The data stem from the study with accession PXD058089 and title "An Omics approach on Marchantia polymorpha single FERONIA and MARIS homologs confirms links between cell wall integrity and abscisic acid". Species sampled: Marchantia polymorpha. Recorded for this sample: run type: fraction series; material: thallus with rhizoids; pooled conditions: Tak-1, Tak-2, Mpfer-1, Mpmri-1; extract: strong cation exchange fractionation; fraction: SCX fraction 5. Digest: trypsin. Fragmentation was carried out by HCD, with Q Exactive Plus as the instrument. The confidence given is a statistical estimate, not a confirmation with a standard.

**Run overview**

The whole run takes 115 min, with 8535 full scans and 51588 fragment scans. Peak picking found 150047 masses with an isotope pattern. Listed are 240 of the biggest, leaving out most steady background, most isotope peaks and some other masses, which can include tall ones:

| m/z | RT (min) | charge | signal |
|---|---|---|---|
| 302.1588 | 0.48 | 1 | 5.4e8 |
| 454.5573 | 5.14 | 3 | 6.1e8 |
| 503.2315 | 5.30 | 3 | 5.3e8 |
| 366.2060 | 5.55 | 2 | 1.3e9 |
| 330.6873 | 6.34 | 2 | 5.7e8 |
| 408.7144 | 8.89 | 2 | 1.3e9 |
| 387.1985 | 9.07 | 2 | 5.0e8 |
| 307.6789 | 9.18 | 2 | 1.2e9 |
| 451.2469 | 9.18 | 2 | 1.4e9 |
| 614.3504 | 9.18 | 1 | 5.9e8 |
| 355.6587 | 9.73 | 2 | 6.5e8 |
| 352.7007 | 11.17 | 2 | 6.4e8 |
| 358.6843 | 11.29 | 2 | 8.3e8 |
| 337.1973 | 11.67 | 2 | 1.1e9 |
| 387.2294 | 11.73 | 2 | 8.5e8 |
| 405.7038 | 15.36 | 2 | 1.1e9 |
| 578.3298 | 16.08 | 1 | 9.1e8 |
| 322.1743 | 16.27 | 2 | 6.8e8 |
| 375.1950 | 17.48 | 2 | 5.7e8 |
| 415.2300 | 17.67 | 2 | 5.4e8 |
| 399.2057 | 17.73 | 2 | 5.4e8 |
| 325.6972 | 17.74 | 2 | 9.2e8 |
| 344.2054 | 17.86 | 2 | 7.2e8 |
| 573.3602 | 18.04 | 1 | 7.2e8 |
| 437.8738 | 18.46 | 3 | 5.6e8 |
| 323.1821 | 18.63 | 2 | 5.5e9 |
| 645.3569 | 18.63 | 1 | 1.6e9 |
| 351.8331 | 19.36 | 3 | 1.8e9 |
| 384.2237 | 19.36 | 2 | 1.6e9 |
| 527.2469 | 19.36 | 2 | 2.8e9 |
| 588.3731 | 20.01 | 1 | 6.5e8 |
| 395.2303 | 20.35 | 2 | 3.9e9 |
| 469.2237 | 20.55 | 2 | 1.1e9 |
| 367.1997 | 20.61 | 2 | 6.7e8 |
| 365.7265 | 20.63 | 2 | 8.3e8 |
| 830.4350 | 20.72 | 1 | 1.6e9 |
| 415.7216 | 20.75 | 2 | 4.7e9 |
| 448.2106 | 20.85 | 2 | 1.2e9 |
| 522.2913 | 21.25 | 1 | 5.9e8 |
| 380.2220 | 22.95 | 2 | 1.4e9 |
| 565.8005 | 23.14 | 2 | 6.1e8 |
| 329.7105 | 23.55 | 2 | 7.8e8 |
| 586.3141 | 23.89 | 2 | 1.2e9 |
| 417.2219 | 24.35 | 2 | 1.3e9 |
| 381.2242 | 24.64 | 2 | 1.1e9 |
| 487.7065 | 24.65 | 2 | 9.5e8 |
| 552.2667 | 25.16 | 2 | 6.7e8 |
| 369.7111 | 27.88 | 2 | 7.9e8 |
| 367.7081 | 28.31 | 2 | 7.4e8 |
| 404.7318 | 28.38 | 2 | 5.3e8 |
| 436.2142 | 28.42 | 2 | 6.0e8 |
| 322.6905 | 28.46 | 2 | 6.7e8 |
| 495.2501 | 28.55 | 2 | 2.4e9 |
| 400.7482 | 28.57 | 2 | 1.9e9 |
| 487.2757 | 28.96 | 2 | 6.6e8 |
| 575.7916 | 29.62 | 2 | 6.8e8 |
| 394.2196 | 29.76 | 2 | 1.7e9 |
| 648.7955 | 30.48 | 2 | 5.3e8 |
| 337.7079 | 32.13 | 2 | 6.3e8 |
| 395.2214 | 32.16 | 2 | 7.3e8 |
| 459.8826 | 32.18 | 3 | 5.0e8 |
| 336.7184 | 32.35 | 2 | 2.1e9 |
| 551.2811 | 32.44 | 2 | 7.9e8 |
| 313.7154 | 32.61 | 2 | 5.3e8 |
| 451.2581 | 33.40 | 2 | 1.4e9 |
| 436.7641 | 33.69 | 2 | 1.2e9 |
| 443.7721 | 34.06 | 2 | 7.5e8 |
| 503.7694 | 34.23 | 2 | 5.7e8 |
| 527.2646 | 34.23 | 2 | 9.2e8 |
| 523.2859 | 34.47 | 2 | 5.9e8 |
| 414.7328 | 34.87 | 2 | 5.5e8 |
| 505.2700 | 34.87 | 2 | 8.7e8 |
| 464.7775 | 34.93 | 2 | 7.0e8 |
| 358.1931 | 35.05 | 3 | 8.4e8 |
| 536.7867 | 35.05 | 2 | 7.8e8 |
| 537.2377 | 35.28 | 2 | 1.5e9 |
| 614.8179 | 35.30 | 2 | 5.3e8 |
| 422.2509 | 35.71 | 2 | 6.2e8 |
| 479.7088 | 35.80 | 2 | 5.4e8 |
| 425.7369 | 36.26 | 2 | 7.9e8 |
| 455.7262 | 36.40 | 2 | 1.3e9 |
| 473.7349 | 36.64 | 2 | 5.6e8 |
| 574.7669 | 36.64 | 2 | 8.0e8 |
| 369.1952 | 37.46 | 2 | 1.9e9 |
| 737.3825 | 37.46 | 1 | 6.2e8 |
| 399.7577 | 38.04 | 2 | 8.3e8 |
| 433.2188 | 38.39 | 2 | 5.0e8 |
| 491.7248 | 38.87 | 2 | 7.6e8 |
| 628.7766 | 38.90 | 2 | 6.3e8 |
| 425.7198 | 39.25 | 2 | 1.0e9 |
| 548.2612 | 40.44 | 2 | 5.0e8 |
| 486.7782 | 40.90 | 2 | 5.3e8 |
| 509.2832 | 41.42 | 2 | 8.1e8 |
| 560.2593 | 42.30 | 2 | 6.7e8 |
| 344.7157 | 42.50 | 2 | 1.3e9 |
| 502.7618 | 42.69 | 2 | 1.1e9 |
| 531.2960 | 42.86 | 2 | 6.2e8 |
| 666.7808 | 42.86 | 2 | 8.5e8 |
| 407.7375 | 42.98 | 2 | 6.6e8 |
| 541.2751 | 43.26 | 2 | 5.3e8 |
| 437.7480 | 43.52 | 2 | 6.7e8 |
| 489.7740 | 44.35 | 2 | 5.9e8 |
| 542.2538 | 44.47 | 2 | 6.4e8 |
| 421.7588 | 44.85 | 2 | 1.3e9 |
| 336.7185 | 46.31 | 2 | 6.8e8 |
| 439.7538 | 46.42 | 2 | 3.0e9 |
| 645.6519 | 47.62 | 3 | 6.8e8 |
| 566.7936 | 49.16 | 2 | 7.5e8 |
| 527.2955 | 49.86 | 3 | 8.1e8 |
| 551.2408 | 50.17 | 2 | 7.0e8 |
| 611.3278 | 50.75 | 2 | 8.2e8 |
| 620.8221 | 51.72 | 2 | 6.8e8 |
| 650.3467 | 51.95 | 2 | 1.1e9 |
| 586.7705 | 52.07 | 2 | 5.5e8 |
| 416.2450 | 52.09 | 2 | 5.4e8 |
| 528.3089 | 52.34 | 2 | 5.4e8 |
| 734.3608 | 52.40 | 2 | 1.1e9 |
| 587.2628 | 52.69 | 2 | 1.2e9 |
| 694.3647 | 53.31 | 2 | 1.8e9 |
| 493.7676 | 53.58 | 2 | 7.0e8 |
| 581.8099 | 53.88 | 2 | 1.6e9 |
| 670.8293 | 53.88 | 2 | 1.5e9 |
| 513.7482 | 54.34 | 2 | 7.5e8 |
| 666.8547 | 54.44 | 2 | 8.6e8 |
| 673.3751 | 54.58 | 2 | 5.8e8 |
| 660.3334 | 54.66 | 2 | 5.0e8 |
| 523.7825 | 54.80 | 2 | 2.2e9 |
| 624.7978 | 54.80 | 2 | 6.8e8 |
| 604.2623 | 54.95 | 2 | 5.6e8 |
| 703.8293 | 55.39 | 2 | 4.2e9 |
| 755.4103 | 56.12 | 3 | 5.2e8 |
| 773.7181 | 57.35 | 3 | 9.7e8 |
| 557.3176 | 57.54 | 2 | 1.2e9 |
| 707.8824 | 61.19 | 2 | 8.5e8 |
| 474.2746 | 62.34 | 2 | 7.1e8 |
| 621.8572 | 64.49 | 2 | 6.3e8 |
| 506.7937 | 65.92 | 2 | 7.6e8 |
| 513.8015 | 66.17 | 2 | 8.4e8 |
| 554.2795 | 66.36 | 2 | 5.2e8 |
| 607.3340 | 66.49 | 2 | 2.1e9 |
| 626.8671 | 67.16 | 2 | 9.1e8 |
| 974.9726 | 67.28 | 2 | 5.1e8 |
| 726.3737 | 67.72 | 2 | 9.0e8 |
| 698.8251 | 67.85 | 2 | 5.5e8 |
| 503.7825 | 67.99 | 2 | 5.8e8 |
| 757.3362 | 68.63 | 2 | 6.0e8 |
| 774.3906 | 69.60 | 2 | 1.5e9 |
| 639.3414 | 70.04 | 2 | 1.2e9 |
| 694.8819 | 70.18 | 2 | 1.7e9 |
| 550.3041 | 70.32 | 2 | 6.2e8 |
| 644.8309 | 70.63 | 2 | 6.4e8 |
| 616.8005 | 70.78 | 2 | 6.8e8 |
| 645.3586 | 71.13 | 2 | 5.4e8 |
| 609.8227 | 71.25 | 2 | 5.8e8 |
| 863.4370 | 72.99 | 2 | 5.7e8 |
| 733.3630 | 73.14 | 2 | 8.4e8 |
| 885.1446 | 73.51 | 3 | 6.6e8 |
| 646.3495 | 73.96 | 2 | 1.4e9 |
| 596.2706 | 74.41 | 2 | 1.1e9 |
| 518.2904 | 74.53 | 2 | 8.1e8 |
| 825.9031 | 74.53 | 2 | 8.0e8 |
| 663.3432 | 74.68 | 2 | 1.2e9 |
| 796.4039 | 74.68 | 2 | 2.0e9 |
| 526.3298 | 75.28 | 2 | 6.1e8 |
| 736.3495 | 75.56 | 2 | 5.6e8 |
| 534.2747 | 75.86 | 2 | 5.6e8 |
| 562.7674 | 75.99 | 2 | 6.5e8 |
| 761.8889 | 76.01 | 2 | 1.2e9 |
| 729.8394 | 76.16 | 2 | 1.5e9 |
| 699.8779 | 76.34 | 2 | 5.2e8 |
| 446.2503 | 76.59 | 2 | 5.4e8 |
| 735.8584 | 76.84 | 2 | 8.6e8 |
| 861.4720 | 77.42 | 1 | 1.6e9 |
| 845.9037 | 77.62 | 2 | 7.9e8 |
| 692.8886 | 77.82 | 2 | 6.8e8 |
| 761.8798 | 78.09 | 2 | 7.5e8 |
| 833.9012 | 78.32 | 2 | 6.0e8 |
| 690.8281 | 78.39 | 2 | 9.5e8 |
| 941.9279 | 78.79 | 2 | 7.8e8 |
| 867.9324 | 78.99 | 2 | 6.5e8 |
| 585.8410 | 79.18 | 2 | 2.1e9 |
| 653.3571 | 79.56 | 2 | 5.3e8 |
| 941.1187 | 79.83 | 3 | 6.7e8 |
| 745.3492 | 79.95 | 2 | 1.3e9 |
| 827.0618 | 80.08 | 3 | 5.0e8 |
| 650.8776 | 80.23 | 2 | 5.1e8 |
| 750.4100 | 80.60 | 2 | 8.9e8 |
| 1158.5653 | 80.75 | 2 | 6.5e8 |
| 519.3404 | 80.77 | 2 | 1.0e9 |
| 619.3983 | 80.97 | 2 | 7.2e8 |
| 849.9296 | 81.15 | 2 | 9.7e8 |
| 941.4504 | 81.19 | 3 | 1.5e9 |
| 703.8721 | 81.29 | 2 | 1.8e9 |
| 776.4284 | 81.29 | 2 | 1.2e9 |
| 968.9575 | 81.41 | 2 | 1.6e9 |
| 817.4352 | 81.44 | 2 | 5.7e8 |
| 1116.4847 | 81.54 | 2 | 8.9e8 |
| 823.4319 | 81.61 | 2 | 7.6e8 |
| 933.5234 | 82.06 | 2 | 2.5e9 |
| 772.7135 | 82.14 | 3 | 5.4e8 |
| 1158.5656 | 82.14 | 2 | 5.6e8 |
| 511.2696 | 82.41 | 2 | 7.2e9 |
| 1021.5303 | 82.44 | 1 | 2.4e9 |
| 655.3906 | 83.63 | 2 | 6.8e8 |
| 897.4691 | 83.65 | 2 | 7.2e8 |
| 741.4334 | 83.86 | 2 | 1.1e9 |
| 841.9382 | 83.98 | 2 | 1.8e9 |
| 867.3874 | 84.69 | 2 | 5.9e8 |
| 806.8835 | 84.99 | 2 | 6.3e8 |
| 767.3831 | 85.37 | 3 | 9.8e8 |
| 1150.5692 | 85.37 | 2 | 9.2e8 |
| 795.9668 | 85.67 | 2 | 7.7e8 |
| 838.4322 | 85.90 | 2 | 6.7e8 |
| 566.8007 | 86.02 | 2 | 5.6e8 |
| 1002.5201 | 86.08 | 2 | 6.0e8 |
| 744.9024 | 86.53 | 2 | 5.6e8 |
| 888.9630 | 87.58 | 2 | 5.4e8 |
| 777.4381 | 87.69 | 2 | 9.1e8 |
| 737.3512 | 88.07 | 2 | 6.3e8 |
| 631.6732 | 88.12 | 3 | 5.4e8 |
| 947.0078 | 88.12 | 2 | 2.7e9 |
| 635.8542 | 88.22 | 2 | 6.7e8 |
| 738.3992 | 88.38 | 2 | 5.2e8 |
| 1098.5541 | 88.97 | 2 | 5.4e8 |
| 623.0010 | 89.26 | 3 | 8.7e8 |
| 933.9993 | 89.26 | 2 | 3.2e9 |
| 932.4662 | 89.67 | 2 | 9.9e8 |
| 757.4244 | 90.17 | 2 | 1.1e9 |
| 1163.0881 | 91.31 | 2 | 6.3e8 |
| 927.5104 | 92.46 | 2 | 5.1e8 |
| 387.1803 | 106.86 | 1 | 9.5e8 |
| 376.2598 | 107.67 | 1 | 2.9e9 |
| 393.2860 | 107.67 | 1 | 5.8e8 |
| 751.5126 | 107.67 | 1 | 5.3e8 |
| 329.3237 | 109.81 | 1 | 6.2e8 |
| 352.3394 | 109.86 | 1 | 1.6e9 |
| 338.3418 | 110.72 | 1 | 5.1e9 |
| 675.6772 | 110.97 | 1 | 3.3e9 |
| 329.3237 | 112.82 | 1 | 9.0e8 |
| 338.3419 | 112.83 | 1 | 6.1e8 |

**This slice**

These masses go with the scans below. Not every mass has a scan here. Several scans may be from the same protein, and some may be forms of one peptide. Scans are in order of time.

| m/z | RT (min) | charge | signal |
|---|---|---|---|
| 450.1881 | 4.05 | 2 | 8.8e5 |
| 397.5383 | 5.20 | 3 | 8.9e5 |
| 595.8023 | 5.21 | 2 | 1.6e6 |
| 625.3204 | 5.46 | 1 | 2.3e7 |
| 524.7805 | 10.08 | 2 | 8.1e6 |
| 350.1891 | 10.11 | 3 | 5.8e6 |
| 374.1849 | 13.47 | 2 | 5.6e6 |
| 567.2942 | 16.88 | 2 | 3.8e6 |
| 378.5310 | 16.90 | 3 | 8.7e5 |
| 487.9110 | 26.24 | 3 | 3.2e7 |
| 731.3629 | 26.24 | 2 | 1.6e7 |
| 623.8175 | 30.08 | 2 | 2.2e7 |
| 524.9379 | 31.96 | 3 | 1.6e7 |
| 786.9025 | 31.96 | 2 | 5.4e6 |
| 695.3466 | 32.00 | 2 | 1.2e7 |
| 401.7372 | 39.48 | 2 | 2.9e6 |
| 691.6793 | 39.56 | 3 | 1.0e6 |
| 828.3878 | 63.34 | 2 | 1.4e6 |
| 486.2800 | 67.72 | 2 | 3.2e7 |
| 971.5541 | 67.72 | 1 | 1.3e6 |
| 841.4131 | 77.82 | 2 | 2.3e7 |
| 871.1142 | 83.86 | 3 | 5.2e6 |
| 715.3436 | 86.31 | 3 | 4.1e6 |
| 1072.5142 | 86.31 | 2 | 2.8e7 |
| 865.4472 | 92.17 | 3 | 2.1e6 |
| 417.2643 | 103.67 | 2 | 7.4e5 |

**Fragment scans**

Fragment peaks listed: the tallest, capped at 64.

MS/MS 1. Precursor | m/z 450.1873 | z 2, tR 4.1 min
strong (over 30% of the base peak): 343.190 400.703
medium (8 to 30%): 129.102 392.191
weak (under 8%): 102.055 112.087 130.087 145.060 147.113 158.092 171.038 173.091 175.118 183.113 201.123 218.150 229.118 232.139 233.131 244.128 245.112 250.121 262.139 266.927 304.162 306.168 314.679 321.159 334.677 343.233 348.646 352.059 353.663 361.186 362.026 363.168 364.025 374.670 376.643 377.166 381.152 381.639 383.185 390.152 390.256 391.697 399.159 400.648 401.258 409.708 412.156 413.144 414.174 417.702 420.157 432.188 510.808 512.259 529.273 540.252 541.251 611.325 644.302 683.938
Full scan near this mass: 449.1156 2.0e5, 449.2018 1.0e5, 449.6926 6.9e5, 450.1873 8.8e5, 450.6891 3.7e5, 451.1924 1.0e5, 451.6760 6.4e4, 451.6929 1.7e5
Possible peptides: no peptide assigned

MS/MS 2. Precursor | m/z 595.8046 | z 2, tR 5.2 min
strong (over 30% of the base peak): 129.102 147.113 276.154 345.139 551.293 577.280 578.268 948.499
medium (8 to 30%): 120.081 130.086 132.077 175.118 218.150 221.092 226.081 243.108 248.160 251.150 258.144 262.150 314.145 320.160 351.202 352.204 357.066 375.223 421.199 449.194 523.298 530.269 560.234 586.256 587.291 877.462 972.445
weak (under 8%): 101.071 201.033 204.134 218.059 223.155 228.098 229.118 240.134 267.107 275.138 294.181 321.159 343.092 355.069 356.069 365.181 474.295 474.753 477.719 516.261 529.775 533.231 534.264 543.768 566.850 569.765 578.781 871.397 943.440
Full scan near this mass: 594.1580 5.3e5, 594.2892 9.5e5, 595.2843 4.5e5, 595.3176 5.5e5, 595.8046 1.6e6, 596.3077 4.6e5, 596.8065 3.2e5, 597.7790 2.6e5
Possible peptides: {"NQAGSKVEETK": "90%"}
Source protein: Uncharacterized protein (AXG93_638s1160, A0A176W525)
Marked peaks: {"y1": 147.11, "y2": 248.16, "y8": 877.46, "y9": 948.50, "y9 2+": 474.75, "b2": 243.11, "b3": 314.15, "b9": 943.44, "y1-H2O": 129.10, "y1-NH3": 130.09, "y10-H2O 2+": 529.78, "y10-NH3 2+": 530.27, "b2-NH3": 226.08, "p-NH3 2+": 587.29, "Imm-Q": 101.07}

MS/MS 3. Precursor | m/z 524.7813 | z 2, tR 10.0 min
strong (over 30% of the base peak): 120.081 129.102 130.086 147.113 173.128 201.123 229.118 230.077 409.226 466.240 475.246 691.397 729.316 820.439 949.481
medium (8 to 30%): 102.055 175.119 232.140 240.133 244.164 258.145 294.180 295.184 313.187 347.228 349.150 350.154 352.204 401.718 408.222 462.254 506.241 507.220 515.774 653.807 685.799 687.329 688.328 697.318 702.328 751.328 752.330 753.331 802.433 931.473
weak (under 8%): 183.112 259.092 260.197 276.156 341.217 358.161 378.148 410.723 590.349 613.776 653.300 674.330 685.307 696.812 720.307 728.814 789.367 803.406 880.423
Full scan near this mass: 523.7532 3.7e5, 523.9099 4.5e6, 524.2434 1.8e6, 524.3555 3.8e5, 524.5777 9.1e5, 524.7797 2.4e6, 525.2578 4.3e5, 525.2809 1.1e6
Possible peptides: {"VEETKDSLK": "99%"}
Source protein: Uncharacterized protein (AXG93_638s1160, A0A176W525)
Marked peaks: {"y1": 147.11, "y2": 260.20, "y3": 347.23, "y4": 462.25, "y5": 590.35, "y6": 691.40, "y7": 820.44, "y7 2+": 410.72, "y8": 949.48, "y8 2+": 475.25, "b2": 229.12, "b3": 358.16, "b6": 702.33, "b7": 789.37, "y1-H2O": 129.10, "y1-NH3": 130.09, "y7-H2O": 802.43, "y7-NH3": 803.41, "y7-H2O 2+": 401.72, "y8-H2O": 931.47, "y8-H2O 2+": 466.24, "b6-NH3": 685.31, "a2": 201.12, "a6": 674.33, "p-H2O 2+": 515.77, "internal-EE": 259.09, "Imm-E": 102.06}

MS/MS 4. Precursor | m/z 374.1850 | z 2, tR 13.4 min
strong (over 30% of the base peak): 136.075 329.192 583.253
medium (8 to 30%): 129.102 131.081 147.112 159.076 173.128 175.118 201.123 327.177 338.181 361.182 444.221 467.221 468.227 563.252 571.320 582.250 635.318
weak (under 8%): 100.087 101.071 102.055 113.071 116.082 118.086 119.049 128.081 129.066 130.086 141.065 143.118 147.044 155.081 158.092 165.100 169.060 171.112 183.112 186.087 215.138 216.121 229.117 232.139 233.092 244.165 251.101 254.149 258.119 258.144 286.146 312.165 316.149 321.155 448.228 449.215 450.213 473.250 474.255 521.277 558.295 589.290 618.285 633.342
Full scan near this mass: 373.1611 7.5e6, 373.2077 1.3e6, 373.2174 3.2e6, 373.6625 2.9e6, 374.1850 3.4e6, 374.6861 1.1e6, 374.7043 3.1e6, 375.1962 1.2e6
Possible peptides: {"SALDEGR": "45%"}
Source protein: RING-type E3 ubiquitin transferase (AXG93_3822s1410, A0A176WLI2), if the peptide is right
Marked peaks: {"y1": 175.12, "y2": 232.14, "y3": 361.18, "y5": 589.29, "b2": 159.08, "y1-NH3": 158.09, "y5-H2O 2+": 286.15, "b2-H2O": 141.07, "b3-H2O": 254.15, "a2": 131.08, "a3": 244.17, "Imm-E": 102.06}

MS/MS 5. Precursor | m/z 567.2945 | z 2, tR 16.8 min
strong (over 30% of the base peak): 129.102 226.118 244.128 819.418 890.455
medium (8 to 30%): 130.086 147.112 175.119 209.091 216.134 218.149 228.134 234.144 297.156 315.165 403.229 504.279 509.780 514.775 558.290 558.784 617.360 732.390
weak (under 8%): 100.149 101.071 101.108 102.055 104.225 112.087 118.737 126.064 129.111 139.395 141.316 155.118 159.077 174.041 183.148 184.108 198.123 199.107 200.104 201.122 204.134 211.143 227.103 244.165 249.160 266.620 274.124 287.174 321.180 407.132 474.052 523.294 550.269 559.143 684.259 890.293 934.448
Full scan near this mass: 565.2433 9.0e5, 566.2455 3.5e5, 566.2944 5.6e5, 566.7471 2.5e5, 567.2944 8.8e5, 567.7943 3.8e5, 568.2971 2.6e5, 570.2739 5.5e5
Possible peptides: {"DKASDLTGQAK": "99%"}
Source protein: Uncharacterized protein (AXG93_638s1160, A0A176W525)
Marked peaks: {"y1": 147.11, "y2": 218.15, "y4": 403.23, "y5": 504.28, "y6": 617.36, "y7": 732.39, "y8": 819.42, "y9": 890.46, "y10 2+": 509.78, "b2": 244.13, "b3": 315.17, "y1-H2O": 129.10, "y1-NH3": 130.09, "y2-NH3": 201.12, "b2-H2O": 226.12, "b2-NH3": 227.10, "b3-H2O": 297.16, "a2": 216.13, "a3": 287.17, "p-H2O 2+": 558.29, "p-NH3 2+": 558.78, "internal-AS": 159.08, "internal-QA": 200.10, "Imm-Q": 101.07, "Imm-K": 101.11}

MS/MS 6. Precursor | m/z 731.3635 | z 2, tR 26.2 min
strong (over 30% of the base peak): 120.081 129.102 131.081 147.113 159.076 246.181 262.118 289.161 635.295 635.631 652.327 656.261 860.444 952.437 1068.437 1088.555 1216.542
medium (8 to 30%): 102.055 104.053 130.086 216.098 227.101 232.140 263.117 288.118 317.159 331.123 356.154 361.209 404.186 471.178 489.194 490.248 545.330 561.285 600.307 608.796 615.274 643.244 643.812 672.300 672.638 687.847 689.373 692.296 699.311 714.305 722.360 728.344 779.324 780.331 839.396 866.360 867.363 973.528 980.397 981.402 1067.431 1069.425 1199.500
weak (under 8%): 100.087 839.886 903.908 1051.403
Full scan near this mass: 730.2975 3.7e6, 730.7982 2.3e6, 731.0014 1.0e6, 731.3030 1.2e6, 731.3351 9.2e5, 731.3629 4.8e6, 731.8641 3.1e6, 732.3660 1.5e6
Possible peptides: {"SASQDLGNKAEDVK": "99%"}
Source protein: Uncharacterized protein (AXG93_638s1160, A0A176W525)
Marked peaks: {"y1": 147.11, "y2": 246.18, "y3": 361.21, "y4": 490.25, "y5": 561.29, "y8": 860.44, "y9": 973.53, "y10": 1088.56, "y12 2+": 652.33, "y13 2+": 687.85, "b2": 159.08, "b5": 489.19, "b12": 1216.54, "y1-H2O": 129.10, "y1-NH3": 130.09, "y12-NH3 2+": 643.81, "b4-H2O": 356.15, "b5-H2O": 471.18, "a2": 131.08, "p-H2O 2+": 722.36, "internal-SQ": 216.10, "internal-SQD": 331.12, "Imm-E": 102.06}

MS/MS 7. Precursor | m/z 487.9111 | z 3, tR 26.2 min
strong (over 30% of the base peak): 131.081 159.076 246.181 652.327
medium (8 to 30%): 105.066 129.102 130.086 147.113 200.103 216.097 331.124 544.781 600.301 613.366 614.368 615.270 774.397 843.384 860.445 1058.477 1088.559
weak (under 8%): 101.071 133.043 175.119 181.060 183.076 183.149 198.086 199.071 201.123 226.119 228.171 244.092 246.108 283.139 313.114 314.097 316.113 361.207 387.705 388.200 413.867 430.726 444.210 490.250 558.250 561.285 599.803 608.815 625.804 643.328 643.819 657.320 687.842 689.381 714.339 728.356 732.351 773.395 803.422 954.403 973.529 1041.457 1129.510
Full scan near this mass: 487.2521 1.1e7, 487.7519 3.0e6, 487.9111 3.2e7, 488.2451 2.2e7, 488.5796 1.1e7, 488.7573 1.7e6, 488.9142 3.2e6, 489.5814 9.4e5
Same neutral mass as scan 6, at another charge and at about the same time. The peaks in common include scan 6's y3, y4, y5, y8, y9, y10, y12 2+ and y13 2+.
Possible peptides: {"SASQDLGNKAEDVK": "99%"}
Source protein: Uncharacterized protein (AXG93_638s1160, A0A176W525)
Marked peaks: {"y1": 147.11, "y2": 246.18, "y3": 361.21, "y4": 490.25, "y5": 561.29, "y6": 689.38, "y7": 803.42, "y8": 860.45, "y8 2+": 430.73, "y9": 973.53, "y10": 1088.56, "y10 2+": 544.78, "y11 2+": 608.82, "y12 2+": 652.33, "y13 2+": 687.84, "b2": 159.08, "b3": 246.11, "y1-H2O": 129.10, "y1-NH3": 130.09, "y2-H2O": 228.17, "y11-H2O 2+": 599.80, "y11-NH3 2+": 600.30, "y12-H2O 2+": 643.33, "y12-NH3 2+": 643.82, "a2": 131.08, "internal-SQ-H2O": 198.09, "internal-SQ": 216.10, "internal-QD": 244.09, "internal-SQD-H2O": 313.11, "internal-AED": 316.11, "internal-SQD": 331.12, "internal-SQDL": 444.21, "Imm-Q": 101.07}

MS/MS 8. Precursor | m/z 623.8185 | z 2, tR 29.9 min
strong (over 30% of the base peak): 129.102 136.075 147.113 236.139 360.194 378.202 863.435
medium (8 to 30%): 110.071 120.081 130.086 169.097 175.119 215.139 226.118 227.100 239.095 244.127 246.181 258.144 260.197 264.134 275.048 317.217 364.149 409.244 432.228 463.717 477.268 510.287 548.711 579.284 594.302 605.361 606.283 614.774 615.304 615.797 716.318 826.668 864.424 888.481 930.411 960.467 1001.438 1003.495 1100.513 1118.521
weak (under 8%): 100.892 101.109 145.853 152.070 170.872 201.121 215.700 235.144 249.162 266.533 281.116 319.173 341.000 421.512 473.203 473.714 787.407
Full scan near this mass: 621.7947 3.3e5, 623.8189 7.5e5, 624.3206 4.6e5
Possible peptides: {"KDDGSNVVDAVK": "99%"}
Source protein: Uncharacterized protein (AXG93_638s1160, A0A176W525)
Marked peaks: {"y1": 147.11, "y2": 246.18, "y3": 317.22, "y9": 888.48, "y10": 1003.50, "y11": 1118.52, "b2": 244.13, "b7": 716.32, "b9": 930.41, "b10": 1001.44, "b11": 1100.51, "y1-H2O": 129.10, "y1-NH3": 130.09, "b2-H2O": 226.12, "b2-NH3": 227.10, "a1": 101.11, "p-NH3 2+": 615.30}

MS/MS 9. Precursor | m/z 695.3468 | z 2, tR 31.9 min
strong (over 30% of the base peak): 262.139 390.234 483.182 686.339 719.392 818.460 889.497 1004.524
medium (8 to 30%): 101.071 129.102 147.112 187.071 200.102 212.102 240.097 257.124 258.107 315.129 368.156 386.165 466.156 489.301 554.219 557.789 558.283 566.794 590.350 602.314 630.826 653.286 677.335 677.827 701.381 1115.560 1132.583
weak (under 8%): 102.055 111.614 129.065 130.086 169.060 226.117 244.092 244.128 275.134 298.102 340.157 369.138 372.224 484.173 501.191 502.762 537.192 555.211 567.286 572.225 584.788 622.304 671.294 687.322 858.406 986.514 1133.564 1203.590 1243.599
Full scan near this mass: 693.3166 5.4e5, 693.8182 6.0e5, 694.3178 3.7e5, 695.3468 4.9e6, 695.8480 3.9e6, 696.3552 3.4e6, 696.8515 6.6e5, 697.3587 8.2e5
Possible peptides: {"EGAQDAVETVKDK": "99%"}
Source protein: Uncharacterized protein (AXG93_638s1160, A0A176W525)
Marked peaks: {"y1": 147.11, "y2": 262.14, "y3": 390.23, "y4": 489.30, "y5": 590.35, "y6": 719.39, "y7": 818.46, "y8": 889.50, "y9": 1004.52, "y9 2+": 502.76, "y10": 1132.58, "y10 2+": 566.79, "y11 2+": 602.31, "y12 2+": 630.83, "b2": 187.07, "b3": 258.11, "b4": 386.17, "b5": 501.19, "b6": 572.23, "b7": 671.29, "y1-H2O": 129.10, "y1-NH3": 130.09, "y2-H2O": 244.13, "y3-H2O": 372.22, "y6-H2O": 701.38, "y9-H2O": 986.51, "y10-NH3": 1115.56, "y10-H2O 2+": 557.79, "y10-NH3 2+": 558.28, "b2-H2O": 169.06, "b3-H2O": 240.10, "b4-H2O": 368.16, "b4-NH3": 369.14, "b5-H2O": 483.18, "b6-H2O": 554.22, "b7-H2O": 653.29, "a1": 102.06, "p-H2O 2+": 686.34, "internal-GA": 129.07, "internal-AQ": 200.10, "internal-QD": 244.09, "internal-GAQ": 257.12, "internal-AQD": 315.13, "Imm-Q": 101.07}

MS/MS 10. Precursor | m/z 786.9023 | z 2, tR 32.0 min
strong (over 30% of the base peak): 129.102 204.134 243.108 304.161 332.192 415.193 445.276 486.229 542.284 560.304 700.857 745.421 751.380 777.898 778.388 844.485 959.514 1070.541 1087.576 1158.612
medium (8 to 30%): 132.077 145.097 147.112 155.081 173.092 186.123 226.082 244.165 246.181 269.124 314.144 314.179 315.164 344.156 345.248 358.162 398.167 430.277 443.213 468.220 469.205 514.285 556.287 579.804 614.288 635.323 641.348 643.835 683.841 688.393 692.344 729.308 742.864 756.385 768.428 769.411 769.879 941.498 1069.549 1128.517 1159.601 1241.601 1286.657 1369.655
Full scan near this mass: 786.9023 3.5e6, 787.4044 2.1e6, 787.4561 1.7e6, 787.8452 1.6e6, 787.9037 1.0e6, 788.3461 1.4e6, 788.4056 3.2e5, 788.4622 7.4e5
Possible peptides: {"ATNQAQDVGKDLQGK": "99%"}
Source protein: Uncharacterized protein (AXG93_638s1160, A0A176W525)
Marked peaks: {"y1": 147.11, "y2": 204.13, "y3": 332.19, "y4": 445.28, "y5": 560.30, "y6": 688.39, "y7": 745.42, "y8": 844.49, "y9": 959.51, "y10": 1087.58, "y11": 1158.61, "y11 2+": 579.80, "y12": 1286.66, "y12 2+": 643.84, "y13 2+": 700.86, "y14 2+": 751.38, "b2": 173.09, "b4": 415.19, "b5": 486.23, "b6": 614.29, "b7": 729.31, "b11": 1128.52, "b12": 1241.60, "b13": 1369.66, "y1-H2O": 129.10, "y2-H2O": 186.12, "y3-H2O": 314.18, "y3-NH3": 315.16, "y5-H2O": 542.28, "y9-H2O": 941.50, "y10-H2O": 1069.55, "y10-NH3": 1070.54, "y12-NH3 2+": 635.32, "y13-NH3 2+": 692.34, "y14-NH3 2+": 742.86, "b2-H2O": 155.08, "b3-H2O": 269.12, "b4-NH3": 398.17, "b5-H2O": 468.22, "b5-NH3": 469.21, "a2": 145.10, "p-H2O 2+": 777.90, "p-NH3 2+": 778.39, "internal-NQ": 243.11, "internal-NQA": 314.14, "internal-TNQ": 344.16}

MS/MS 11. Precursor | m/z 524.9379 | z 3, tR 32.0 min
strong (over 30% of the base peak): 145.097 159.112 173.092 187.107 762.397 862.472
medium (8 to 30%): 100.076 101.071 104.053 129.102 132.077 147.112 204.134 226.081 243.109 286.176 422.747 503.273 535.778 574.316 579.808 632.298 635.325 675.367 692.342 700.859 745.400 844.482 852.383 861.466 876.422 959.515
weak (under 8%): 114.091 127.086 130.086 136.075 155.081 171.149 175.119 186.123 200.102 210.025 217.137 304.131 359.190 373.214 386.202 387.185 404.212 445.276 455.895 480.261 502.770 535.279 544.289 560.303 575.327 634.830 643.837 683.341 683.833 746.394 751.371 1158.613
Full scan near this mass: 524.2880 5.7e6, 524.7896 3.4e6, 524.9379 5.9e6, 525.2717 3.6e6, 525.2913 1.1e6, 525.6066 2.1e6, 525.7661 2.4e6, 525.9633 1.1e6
Same neutral mass as scan 10, in a different charge state and at about the same time. Shared peaks include that scan's y4, y5, y8, y9, y11, y11 2+, y12 2+ and y13 2+.
Possible peptides: {"ATNQAQDVGKDLQGK": "99%"}
Source protein: Uncharacterized protein (AXG93_638s1160, A0A176W525)
Marked peaks: {"y1": 147.11, "y2": 204.13, "y4": 445.28, "y5": 560.30, "y7 2+": 373.21, "y8": 844.48, "y8 2+": 422.75, "y9": 959.52, "y9 2+": 480.26, "y10 2+": 544.29, "y11": 1158.61, "y11 2+": 579.81, "y12 2+": 643.84, "y13 2+": 700.86, "b2": 173.09, "y1-H2O": 129.10, "y1-NH3": 130.09, "y2-H2O": 186.12, "y2-NH3": 187.11, "y10-NH3 2+": 535.78, "y12-H2O 2+": 634.83, "y12-NH3 2+": 635.33, "y13-NH3 2+": 692.34, "b2-H2O": 155.08, "a2": 145.10, "internal-QA": 200.10, "internal-NQ": 243.11, "Imm-Q": 101.07}

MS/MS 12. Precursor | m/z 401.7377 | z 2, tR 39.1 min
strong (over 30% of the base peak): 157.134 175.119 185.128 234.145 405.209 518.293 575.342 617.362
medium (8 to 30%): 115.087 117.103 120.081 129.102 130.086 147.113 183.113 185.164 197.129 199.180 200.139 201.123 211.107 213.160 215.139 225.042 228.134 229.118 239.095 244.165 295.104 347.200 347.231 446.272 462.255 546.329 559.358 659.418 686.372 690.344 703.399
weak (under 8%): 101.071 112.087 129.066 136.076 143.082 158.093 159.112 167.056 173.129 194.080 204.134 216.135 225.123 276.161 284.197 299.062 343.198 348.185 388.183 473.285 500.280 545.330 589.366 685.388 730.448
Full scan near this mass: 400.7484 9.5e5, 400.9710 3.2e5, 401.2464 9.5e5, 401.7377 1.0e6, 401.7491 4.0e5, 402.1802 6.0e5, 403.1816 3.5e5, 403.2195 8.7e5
Possible peptides: {"VQLDISK": "98%"}
Source protein: Desiccation-related protein PCC13-62 (AXG93_1163s1090, A0A176VW89)
Marked peaks: {"y1": 147.11, "y2": 234.15, "y3": 347.23, "y4": 462.26, "y5": 575.34, "y6": 703.40, "b2": 228.13, "y1-H2O": 129.10, "y1-NH3": 130.09, "y2-H2O": 216.14, "y6-H2O": 685.39, "y6-NH3": 686.37, "y6-H2O 2+": 343.20, "b2-NH3": 211.11, "a2": 200.14, "Imm-Q": 101.07}

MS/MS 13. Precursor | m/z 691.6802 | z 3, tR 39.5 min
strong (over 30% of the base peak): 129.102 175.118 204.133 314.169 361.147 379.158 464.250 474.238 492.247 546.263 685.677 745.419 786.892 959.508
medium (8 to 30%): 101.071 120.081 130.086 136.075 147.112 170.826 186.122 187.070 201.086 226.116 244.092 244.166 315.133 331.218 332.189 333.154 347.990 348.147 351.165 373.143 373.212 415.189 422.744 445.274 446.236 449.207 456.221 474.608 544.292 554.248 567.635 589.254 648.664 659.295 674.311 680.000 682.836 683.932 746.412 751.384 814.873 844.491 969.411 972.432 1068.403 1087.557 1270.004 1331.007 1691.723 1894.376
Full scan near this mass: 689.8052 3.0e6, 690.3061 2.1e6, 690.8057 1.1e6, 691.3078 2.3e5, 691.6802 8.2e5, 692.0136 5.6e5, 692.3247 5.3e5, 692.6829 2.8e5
Compared with scan 11, this peptide measures about 500.23 Da heavier. Recurring here: scan 11's y1, y2, y4, y7 2+, y8, y8 2+, y9 and y10 2+.
Possible peptides: {"EGADKATNQAQDVGKDLQGK": "99%"}
Source protein: Uncharacterized protein (AXG93_638s1160, A0A176W525)
Marked peaks: {"y1": 147.11, "y2": 204.13, "y3": 332.19, "y4": 445.27, "y7": 745.42, "y7 2+": 373.21, "y8": 844.49, "y8 2+": 422.74, "y9": 959.51, "y10": 1087.56, "y10 2+": 544.29, "y14 2+": 751.38, "y15 2+": 786.89, "y19 3+": 648.66, "b2": 187.07, "b4": 373.14, "b16 2+": 814.87, "y1-H2O": 129.10, "y1-NH3": 130.09, "y2-H2O": 186.12, "b6-H2O": 554.25, "b9-H2O 2+": 449.21, "b10-NH3": 969.41, "p-H2O 3+": 685.68, "internal-GAD": 244.09, "internal-ATNQ": 415.19, "Imm-Q": 101.07}

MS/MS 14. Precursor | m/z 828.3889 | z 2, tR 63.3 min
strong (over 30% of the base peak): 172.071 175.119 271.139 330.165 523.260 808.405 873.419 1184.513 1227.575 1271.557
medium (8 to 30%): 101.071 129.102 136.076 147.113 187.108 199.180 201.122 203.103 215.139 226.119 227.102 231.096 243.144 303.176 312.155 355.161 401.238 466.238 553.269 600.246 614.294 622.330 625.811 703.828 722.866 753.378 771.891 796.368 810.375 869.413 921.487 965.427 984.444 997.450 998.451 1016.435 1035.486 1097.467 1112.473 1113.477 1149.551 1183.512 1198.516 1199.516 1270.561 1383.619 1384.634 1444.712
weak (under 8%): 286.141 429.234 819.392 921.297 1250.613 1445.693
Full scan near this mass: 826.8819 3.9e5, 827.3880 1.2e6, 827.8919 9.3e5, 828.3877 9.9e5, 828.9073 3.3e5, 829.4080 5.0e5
Possible peptides: {"GNVLSADEDSLSYQR isolated at M+2": "99%"}
Source protein: Desiccation-related protein PCC13-62 (AXG93_1163s1090, A0A176VW89)
Marked peaks: {"y1": 175.12, "y2": 303.18, "y3": 466.24, "y4": 553.27, "y6": 753.38, "y8": 997.45, "y9": 1112.47, "y10": 1183.51, "y11": 1270.56, "y12": 1383.62, "b2": 172.07, "b3": 271.14, "a3": 243.14, "Imm-Q": 101.07, "Imm-Y": 136.08, "y8 iso1": 998.45, "y9 iso1": 1113.48, "y10 iso1": 1184.51, "y11 iso1": 1271.56, "y12 iso1": 1384.63}

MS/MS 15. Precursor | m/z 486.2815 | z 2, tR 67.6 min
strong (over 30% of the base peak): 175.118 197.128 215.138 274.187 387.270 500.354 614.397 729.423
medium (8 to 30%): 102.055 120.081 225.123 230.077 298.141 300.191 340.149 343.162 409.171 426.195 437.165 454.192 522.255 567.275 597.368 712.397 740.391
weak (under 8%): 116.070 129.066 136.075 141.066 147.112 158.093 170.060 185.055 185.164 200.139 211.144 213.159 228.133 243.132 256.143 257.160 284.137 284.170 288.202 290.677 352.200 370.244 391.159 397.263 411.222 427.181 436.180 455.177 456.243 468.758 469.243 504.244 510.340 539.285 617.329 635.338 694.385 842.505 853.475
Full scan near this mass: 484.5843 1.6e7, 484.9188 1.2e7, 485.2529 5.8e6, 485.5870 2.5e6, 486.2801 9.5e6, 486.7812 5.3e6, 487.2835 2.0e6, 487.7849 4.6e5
Possible peptides: {"ELDNLLVR": "99%"}
Source protein: AB hydrolase-1 domain-containing protein (MARPO_0030s0015, A0A2R6X835)
Marked peaks: {"y1": 175.12, "y2": 274.19, "y3": 387.27, "y4": 500.35, "y5": 614.40, "y6": 729.42, "y7": 842.51, "b2": 243.13, "y1-NH3": 158.09, "y2-NH3": 257.16, "y3-NH3": 370.24, "y5-NH3": 597.37, "y6-NH3": 712.40, "b2-H2O": 225.12, "b3-H2O": 340.15, "b4-H2O": 454.19, "b4-NH3": 455.18, "b5-H2O": 567.28, "a1": 102.06, "a2": 215.14, "internal-LV-CO": 185.16, "internal-NL-CO": 200.14, "internal-LV": 213.16, "internal-NL": 228.13, "internal-DN": 230.08, "internal-LDN": 343.16, "internal-LDNL": 456.24}

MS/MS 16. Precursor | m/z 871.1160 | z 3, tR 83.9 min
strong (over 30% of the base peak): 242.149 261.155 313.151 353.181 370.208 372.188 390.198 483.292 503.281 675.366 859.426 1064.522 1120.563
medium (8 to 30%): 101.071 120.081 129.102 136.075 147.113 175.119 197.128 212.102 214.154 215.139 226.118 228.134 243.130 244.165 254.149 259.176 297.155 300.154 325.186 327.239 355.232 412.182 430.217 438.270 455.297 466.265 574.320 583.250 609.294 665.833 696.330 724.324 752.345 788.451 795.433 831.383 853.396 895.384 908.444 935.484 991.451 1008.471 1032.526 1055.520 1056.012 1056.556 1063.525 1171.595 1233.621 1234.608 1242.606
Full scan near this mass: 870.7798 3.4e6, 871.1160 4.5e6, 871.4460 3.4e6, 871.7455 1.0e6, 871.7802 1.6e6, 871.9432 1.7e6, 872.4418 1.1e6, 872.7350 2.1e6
Possible peptides: {"GAIQLPNTPAQDGNLGQM(ox)ITAIENK isolated at M+1": "99%"}
Source protein: AB hydrolase-1 domain-containing protein (MARPO_0030s0015, A0A2R6X835)
Marked peaks: {"y1": 147.11, "y2": 261.16, "y3": 390.20, "y4": 503.28, "y5": 574.32, "y6": 675.37, "y7": 788.45, "y8": 935.48, "y10": 1120.56, "y17 2+": 908.44, "y20 2+": 1064.52, "b3": 242.15, "b4": 370.21, "b5": 483.29, "b8": 795.43, "y1-H2O": 129.10, "y3-H2O": 372.19, "y12-NH3 2+": 665.83, "y20-CH4SO 2+": 1032.53, "y20-H2O 2+": 1055.52, "y20-NH3 2+": 1056.01, "b4-NH3": 353.18, "b5-NH3": 466.27, "a2": 101.07, "a3": 214.15, "a5": 455.30, "internal-IT-H2O": 197.13, "internal-PN": 212.10, "internal-IT": 215.14, "internal-NL": 228.13, "internal-PAQ": 297.16, "internal-PNT": 313.15, "internal-LPN": 325.19, "internal-IQL": 355.23, "internal-PAQD": 412.18, "internal-PAQDGN": 583.25, "internal-PNTPAQ": 609.29}

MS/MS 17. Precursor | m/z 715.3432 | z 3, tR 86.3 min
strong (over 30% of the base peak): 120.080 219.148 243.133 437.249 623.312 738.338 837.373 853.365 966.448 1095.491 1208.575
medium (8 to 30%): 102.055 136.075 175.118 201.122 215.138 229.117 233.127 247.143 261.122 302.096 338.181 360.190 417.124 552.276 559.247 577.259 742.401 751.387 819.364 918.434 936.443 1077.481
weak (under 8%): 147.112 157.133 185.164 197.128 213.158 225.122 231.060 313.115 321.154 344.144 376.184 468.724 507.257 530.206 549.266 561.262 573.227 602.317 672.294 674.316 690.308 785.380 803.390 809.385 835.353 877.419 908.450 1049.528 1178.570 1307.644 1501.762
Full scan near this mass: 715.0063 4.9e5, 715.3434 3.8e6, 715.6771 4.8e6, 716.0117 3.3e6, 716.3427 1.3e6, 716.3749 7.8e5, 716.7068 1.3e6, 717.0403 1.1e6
Possible peptides: {"FVEGGSPYVLELDDADVYR": "99%"}
Source protein: AB hydrolase-1 domain-containing protein (MARPO_0030s0015, A0A2R6X835)
Marked peaks: {"y1": 175.12, "y2": 338.18, "y3": 437.25, "y4": 552.28, "y5": 623.31, "y6": 738.34, "y7": 853.37, "y8": 966.45, "y9": 1095.49, "y10": 1208.58, "y11": 1307.64, "b2": 247.14, "b3": 376.18, "b6": 577.26, "b7": 674.32, "b8": 837.37, "b9": 936.44, "b10": 1049.53, "b11": 1178.57, "y2-NH3": 321.15, "y7-H2O": 835.35, "y9-H2O": 1077.48, "b6-H2O": 559.25, "b8-H2O": 819.36, "b9-H2O": 918.43, "a2": 219.15, "a6": 549.27, "a8": 809.39, "a9": 908.45, "internal-VL-CO": 185.16, "internal-VE-CO": 201.12, "internal-VL": 213.16, "internal-LE-CO": 215.14, "internal-LE-H2O": 225.12, "internal-VE": 229.12, "internal-DD": 231.06, "internal-PY-CO": 233.13, "internal-LE": 243.13, "internal-PY": 261.12, "internal-DDA": 302.10, "internal-LDD": 344.14, "internal-PYV": 360.19, "internal-DDAD": 417.12, "internal-PYVLE": 602.32, "Imm-E": 102.06, "Imm-F": 120.08, "Imm-Y": 136.08}

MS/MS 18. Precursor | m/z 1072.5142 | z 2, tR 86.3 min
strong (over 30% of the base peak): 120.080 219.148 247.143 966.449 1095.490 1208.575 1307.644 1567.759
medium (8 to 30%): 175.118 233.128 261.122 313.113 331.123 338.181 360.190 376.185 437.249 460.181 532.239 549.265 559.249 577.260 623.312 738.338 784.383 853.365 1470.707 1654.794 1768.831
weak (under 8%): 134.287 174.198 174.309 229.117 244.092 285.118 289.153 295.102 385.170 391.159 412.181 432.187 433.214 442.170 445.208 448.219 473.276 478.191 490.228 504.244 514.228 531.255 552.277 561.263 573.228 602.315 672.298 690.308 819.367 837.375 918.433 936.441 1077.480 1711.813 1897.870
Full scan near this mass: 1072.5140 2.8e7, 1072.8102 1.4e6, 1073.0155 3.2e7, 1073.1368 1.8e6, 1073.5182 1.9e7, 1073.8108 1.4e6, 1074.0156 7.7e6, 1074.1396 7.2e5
The same neutral mass as scan 17, in a different charge state and at about the same time. Recurring here: that scan's y4, y5, y6, y7, y8, y9, y10 and y11.
Possible peptides: {"FVEGGSPYVLELDDADVYR": "99%"}
Source protein: AB hydrolase-1 domain-containing protein (MARPO_0030s0015, A0A2R6X835)
Marked peaks: {"y1": 175.12, "y2": 338.18, "y3": 437.25, "y4": 552.28, "y5": 623.31, "y6": 738.34, "y7": 853.37, "y8": 966.45, "y9": 1095.49, "y10": 1208.58, "y11": 1307.64, "y12": 1470.71, "y13": 1567.76, "y13 2+": 784.38, "y14": 1654.79, "y15": 1711.81, "y16": 1768.83, "y17": 1897.87, "b2": 247.14, "b3": 376.19, "b5": 490.23, "b6": 577.26, "b8": 837.38, "b9": 936.44, "y9-H2O": 1077.48, "b6-H2O": 559.25, "b8-H2O": 819.37, "b9-H2O": 918.43, "a2": 219.15, "a6": 549.27, "internal-VE": 229.12, "internal-PY-CO": 233.13, "internal-EGG": 244.09, "internal-PY": 261.12, "internal-EGGS": 331.12, "internal-PYV": 360.19, "internal-PYVL": 473.28, "internal-PYVLE": 602.32, "Imm-F": 120.08}

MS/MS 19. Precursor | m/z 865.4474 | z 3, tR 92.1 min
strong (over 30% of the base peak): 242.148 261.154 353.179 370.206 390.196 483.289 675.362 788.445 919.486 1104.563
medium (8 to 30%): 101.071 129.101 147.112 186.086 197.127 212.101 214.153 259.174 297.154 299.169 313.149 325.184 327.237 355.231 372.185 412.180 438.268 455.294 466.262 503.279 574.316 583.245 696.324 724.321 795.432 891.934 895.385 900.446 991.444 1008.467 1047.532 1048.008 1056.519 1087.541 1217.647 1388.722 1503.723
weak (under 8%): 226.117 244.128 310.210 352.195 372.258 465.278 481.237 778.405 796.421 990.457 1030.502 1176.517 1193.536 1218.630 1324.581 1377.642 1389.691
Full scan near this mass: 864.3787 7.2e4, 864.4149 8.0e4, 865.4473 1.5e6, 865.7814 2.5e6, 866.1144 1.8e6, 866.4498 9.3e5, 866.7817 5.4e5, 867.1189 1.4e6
Possible peptides: {"GAIQLPNTPAQDGNLGQMITAIENK": "99%"}
Source protein: AB hydrolase-1 domain-containing protein (MARPO_0030s0015, A0A2R6X835)
Marked peaks: {"y1": 147.11, "y2": 261.15, "y3": 390.20, "y4": 503.28, "y5": 574.32, "y6": 675.36, "y7": 788.45, "y8": 919.49, "y10": 1104.56, "y11": 1217.65, "y13": 1388.72, "y17 2+": 900.45, "y20 2+": 1056.52, "b3": 242.15, "b4": 370.21, "b5": 483.29, "b8": 795.43, "y1-H2O": 129.10, "y2-NH3": 244.13, "y3-H2O": 372.19, "y10-NH3": 1087.54, "y17-NH3 2+": 891.93, "y20-NH3 2+": 1048.01, "b4-H2O": 352.20, "b4-NH3": 353.18, "b5-H2O": 465.28, "b5-NH3": 466.26, "b8-NH3": 778.41, "a2": 101.07, "a3": 214.15, "a5": 455.29, "internal-GQ": 186.09, "internal-PN": 212.10, "internal-PAQ": 297.15, "internal-LGQ": 299.17, "internal-PNT": 313.15, "internal-LPN": 325.18, "internal-IQL": 355.23, "internal-PAQD": 412.18, "internal-PNTPA": 481.24, "internal-PAQDGN": 583.25}

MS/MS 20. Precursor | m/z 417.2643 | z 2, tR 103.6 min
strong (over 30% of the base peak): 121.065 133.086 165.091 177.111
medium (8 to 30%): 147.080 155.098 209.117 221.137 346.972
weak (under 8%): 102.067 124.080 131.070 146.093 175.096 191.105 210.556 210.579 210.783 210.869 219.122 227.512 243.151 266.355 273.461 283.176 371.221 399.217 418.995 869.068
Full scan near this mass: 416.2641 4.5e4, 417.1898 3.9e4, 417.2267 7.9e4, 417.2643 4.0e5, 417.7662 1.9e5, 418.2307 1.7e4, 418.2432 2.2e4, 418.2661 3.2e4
Possible peptides: unknown

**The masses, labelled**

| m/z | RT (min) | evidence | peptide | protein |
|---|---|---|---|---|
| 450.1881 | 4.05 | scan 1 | unknown | - |
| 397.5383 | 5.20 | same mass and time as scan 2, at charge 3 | NQAGSKVEETK | Uncharacterized protein (A0A176W525) |
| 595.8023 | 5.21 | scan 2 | NQAGSKVEETK | Uncharacterized protein (A0A176W525) |
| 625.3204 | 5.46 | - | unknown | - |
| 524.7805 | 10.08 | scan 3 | VEETKDSLK | Uncharacterized protein (A0A176W525) |
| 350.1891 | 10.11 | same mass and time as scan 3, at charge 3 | VEETKDSLK | Uncharacterized protein (A0A176W525) |
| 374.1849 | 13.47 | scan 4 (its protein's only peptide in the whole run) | SALDEGR (only a guess) | RING-type E3 ubiquitin transferase (A0A176WLI2), if the peptide is right (rests on one peptide) |
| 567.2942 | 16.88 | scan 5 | DKASDLTGQAK | Uncharacterized protein (A0A176W525) |
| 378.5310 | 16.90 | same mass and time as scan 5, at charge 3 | DKASDLTGQAK | Uncharacterized protein (A0A176W525) |
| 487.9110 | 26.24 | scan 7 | SASQDLGNKAEDVK | Uncharacterized protein (A0A176W525) |
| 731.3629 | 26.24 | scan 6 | SASQDLGNKAEDVK | Uncharacterized protein (A0A176W525) |
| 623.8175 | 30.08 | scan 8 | KDDGSNVVDAVK | Uncharacterized protein (A0A176W525) |
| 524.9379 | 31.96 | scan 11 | ATNQAQDVGKDLQGK | Uncharacterized protein (A0A176W525) |
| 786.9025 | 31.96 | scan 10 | ATNQAQDVGKDLQGK | Uncharacterized protein (A0A176W525) |
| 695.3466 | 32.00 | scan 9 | EGAQDAVETVKDK | Uncharacterized protein (A0A176W525) |
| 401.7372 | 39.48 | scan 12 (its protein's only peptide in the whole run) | VQLDISK | Desiccation-related protein PCC13-62 (A0A176VW89) (rests on one peptide) |
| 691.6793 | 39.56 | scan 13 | EGADKATNQAQDVGKDLQGK | Uncharacterized protein (A0A176W525) |
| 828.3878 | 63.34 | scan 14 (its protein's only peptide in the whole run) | GNVLSADEDSLSYQR isolated at M+2 | Desiccation-related protein PCC13-62 (A0A176VW89) (rests on one peptide) |
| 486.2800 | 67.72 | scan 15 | ELDNLLVR | AB hydrolase-1 domain-containing protein (A0A2R6X835) |
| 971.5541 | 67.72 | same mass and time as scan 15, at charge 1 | ELDNLLVR | AB hydrolase-1 domain-containing protein (A0A2R6X835) |
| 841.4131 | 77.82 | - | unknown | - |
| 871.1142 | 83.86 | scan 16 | GAIQLPNTPAQDGNLGQM(ox)ITAIENK isolated at M+1 | AB hydrolase-1 domain-containing protein (A0A2R6X835) |
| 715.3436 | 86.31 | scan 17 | FVEGGSPYVLELDDADVYR | AB hydrolase-1 domain-containing protein (A0A2R6X835) |
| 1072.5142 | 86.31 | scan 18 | FVEGGSPYVLELDDADVYR | AB hydrolase-1 domain-containing protein (A0A2R6X835) |
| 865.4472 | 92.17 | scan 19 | GAIQLPNTPAQDGNLGQMITAIENK | AB hydrolase-1 domain-containing protein (A0A2R6X835) |
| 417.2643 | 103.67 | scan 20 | unknown | - |

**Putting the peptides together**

- Scans 2, 3, 5, 6, 7, 8, 9, 10, 11 and 13: 8 peptides of Uncharacterized protein (AXG93_638s1160, A0A176W525). These scans cover residues 63-74 and 104-174 of its 224 residues.
- Scans 12 and 14: 2 peptides of Desiccation-related protein PCC13-62 (AXG93_1163s1090, A0A176VW89). These scans cover residues 115-121 and 263-277 of its 317 residues.
- Scans 15, 16, 17, 18 and 19: 3 peptides of AB hydrolase-1 domain-containing protein (MARPO_0030s0015, A0A2R6X835). These scans cover residues 86-110, 197-204 and 277-295 of its 394 residues.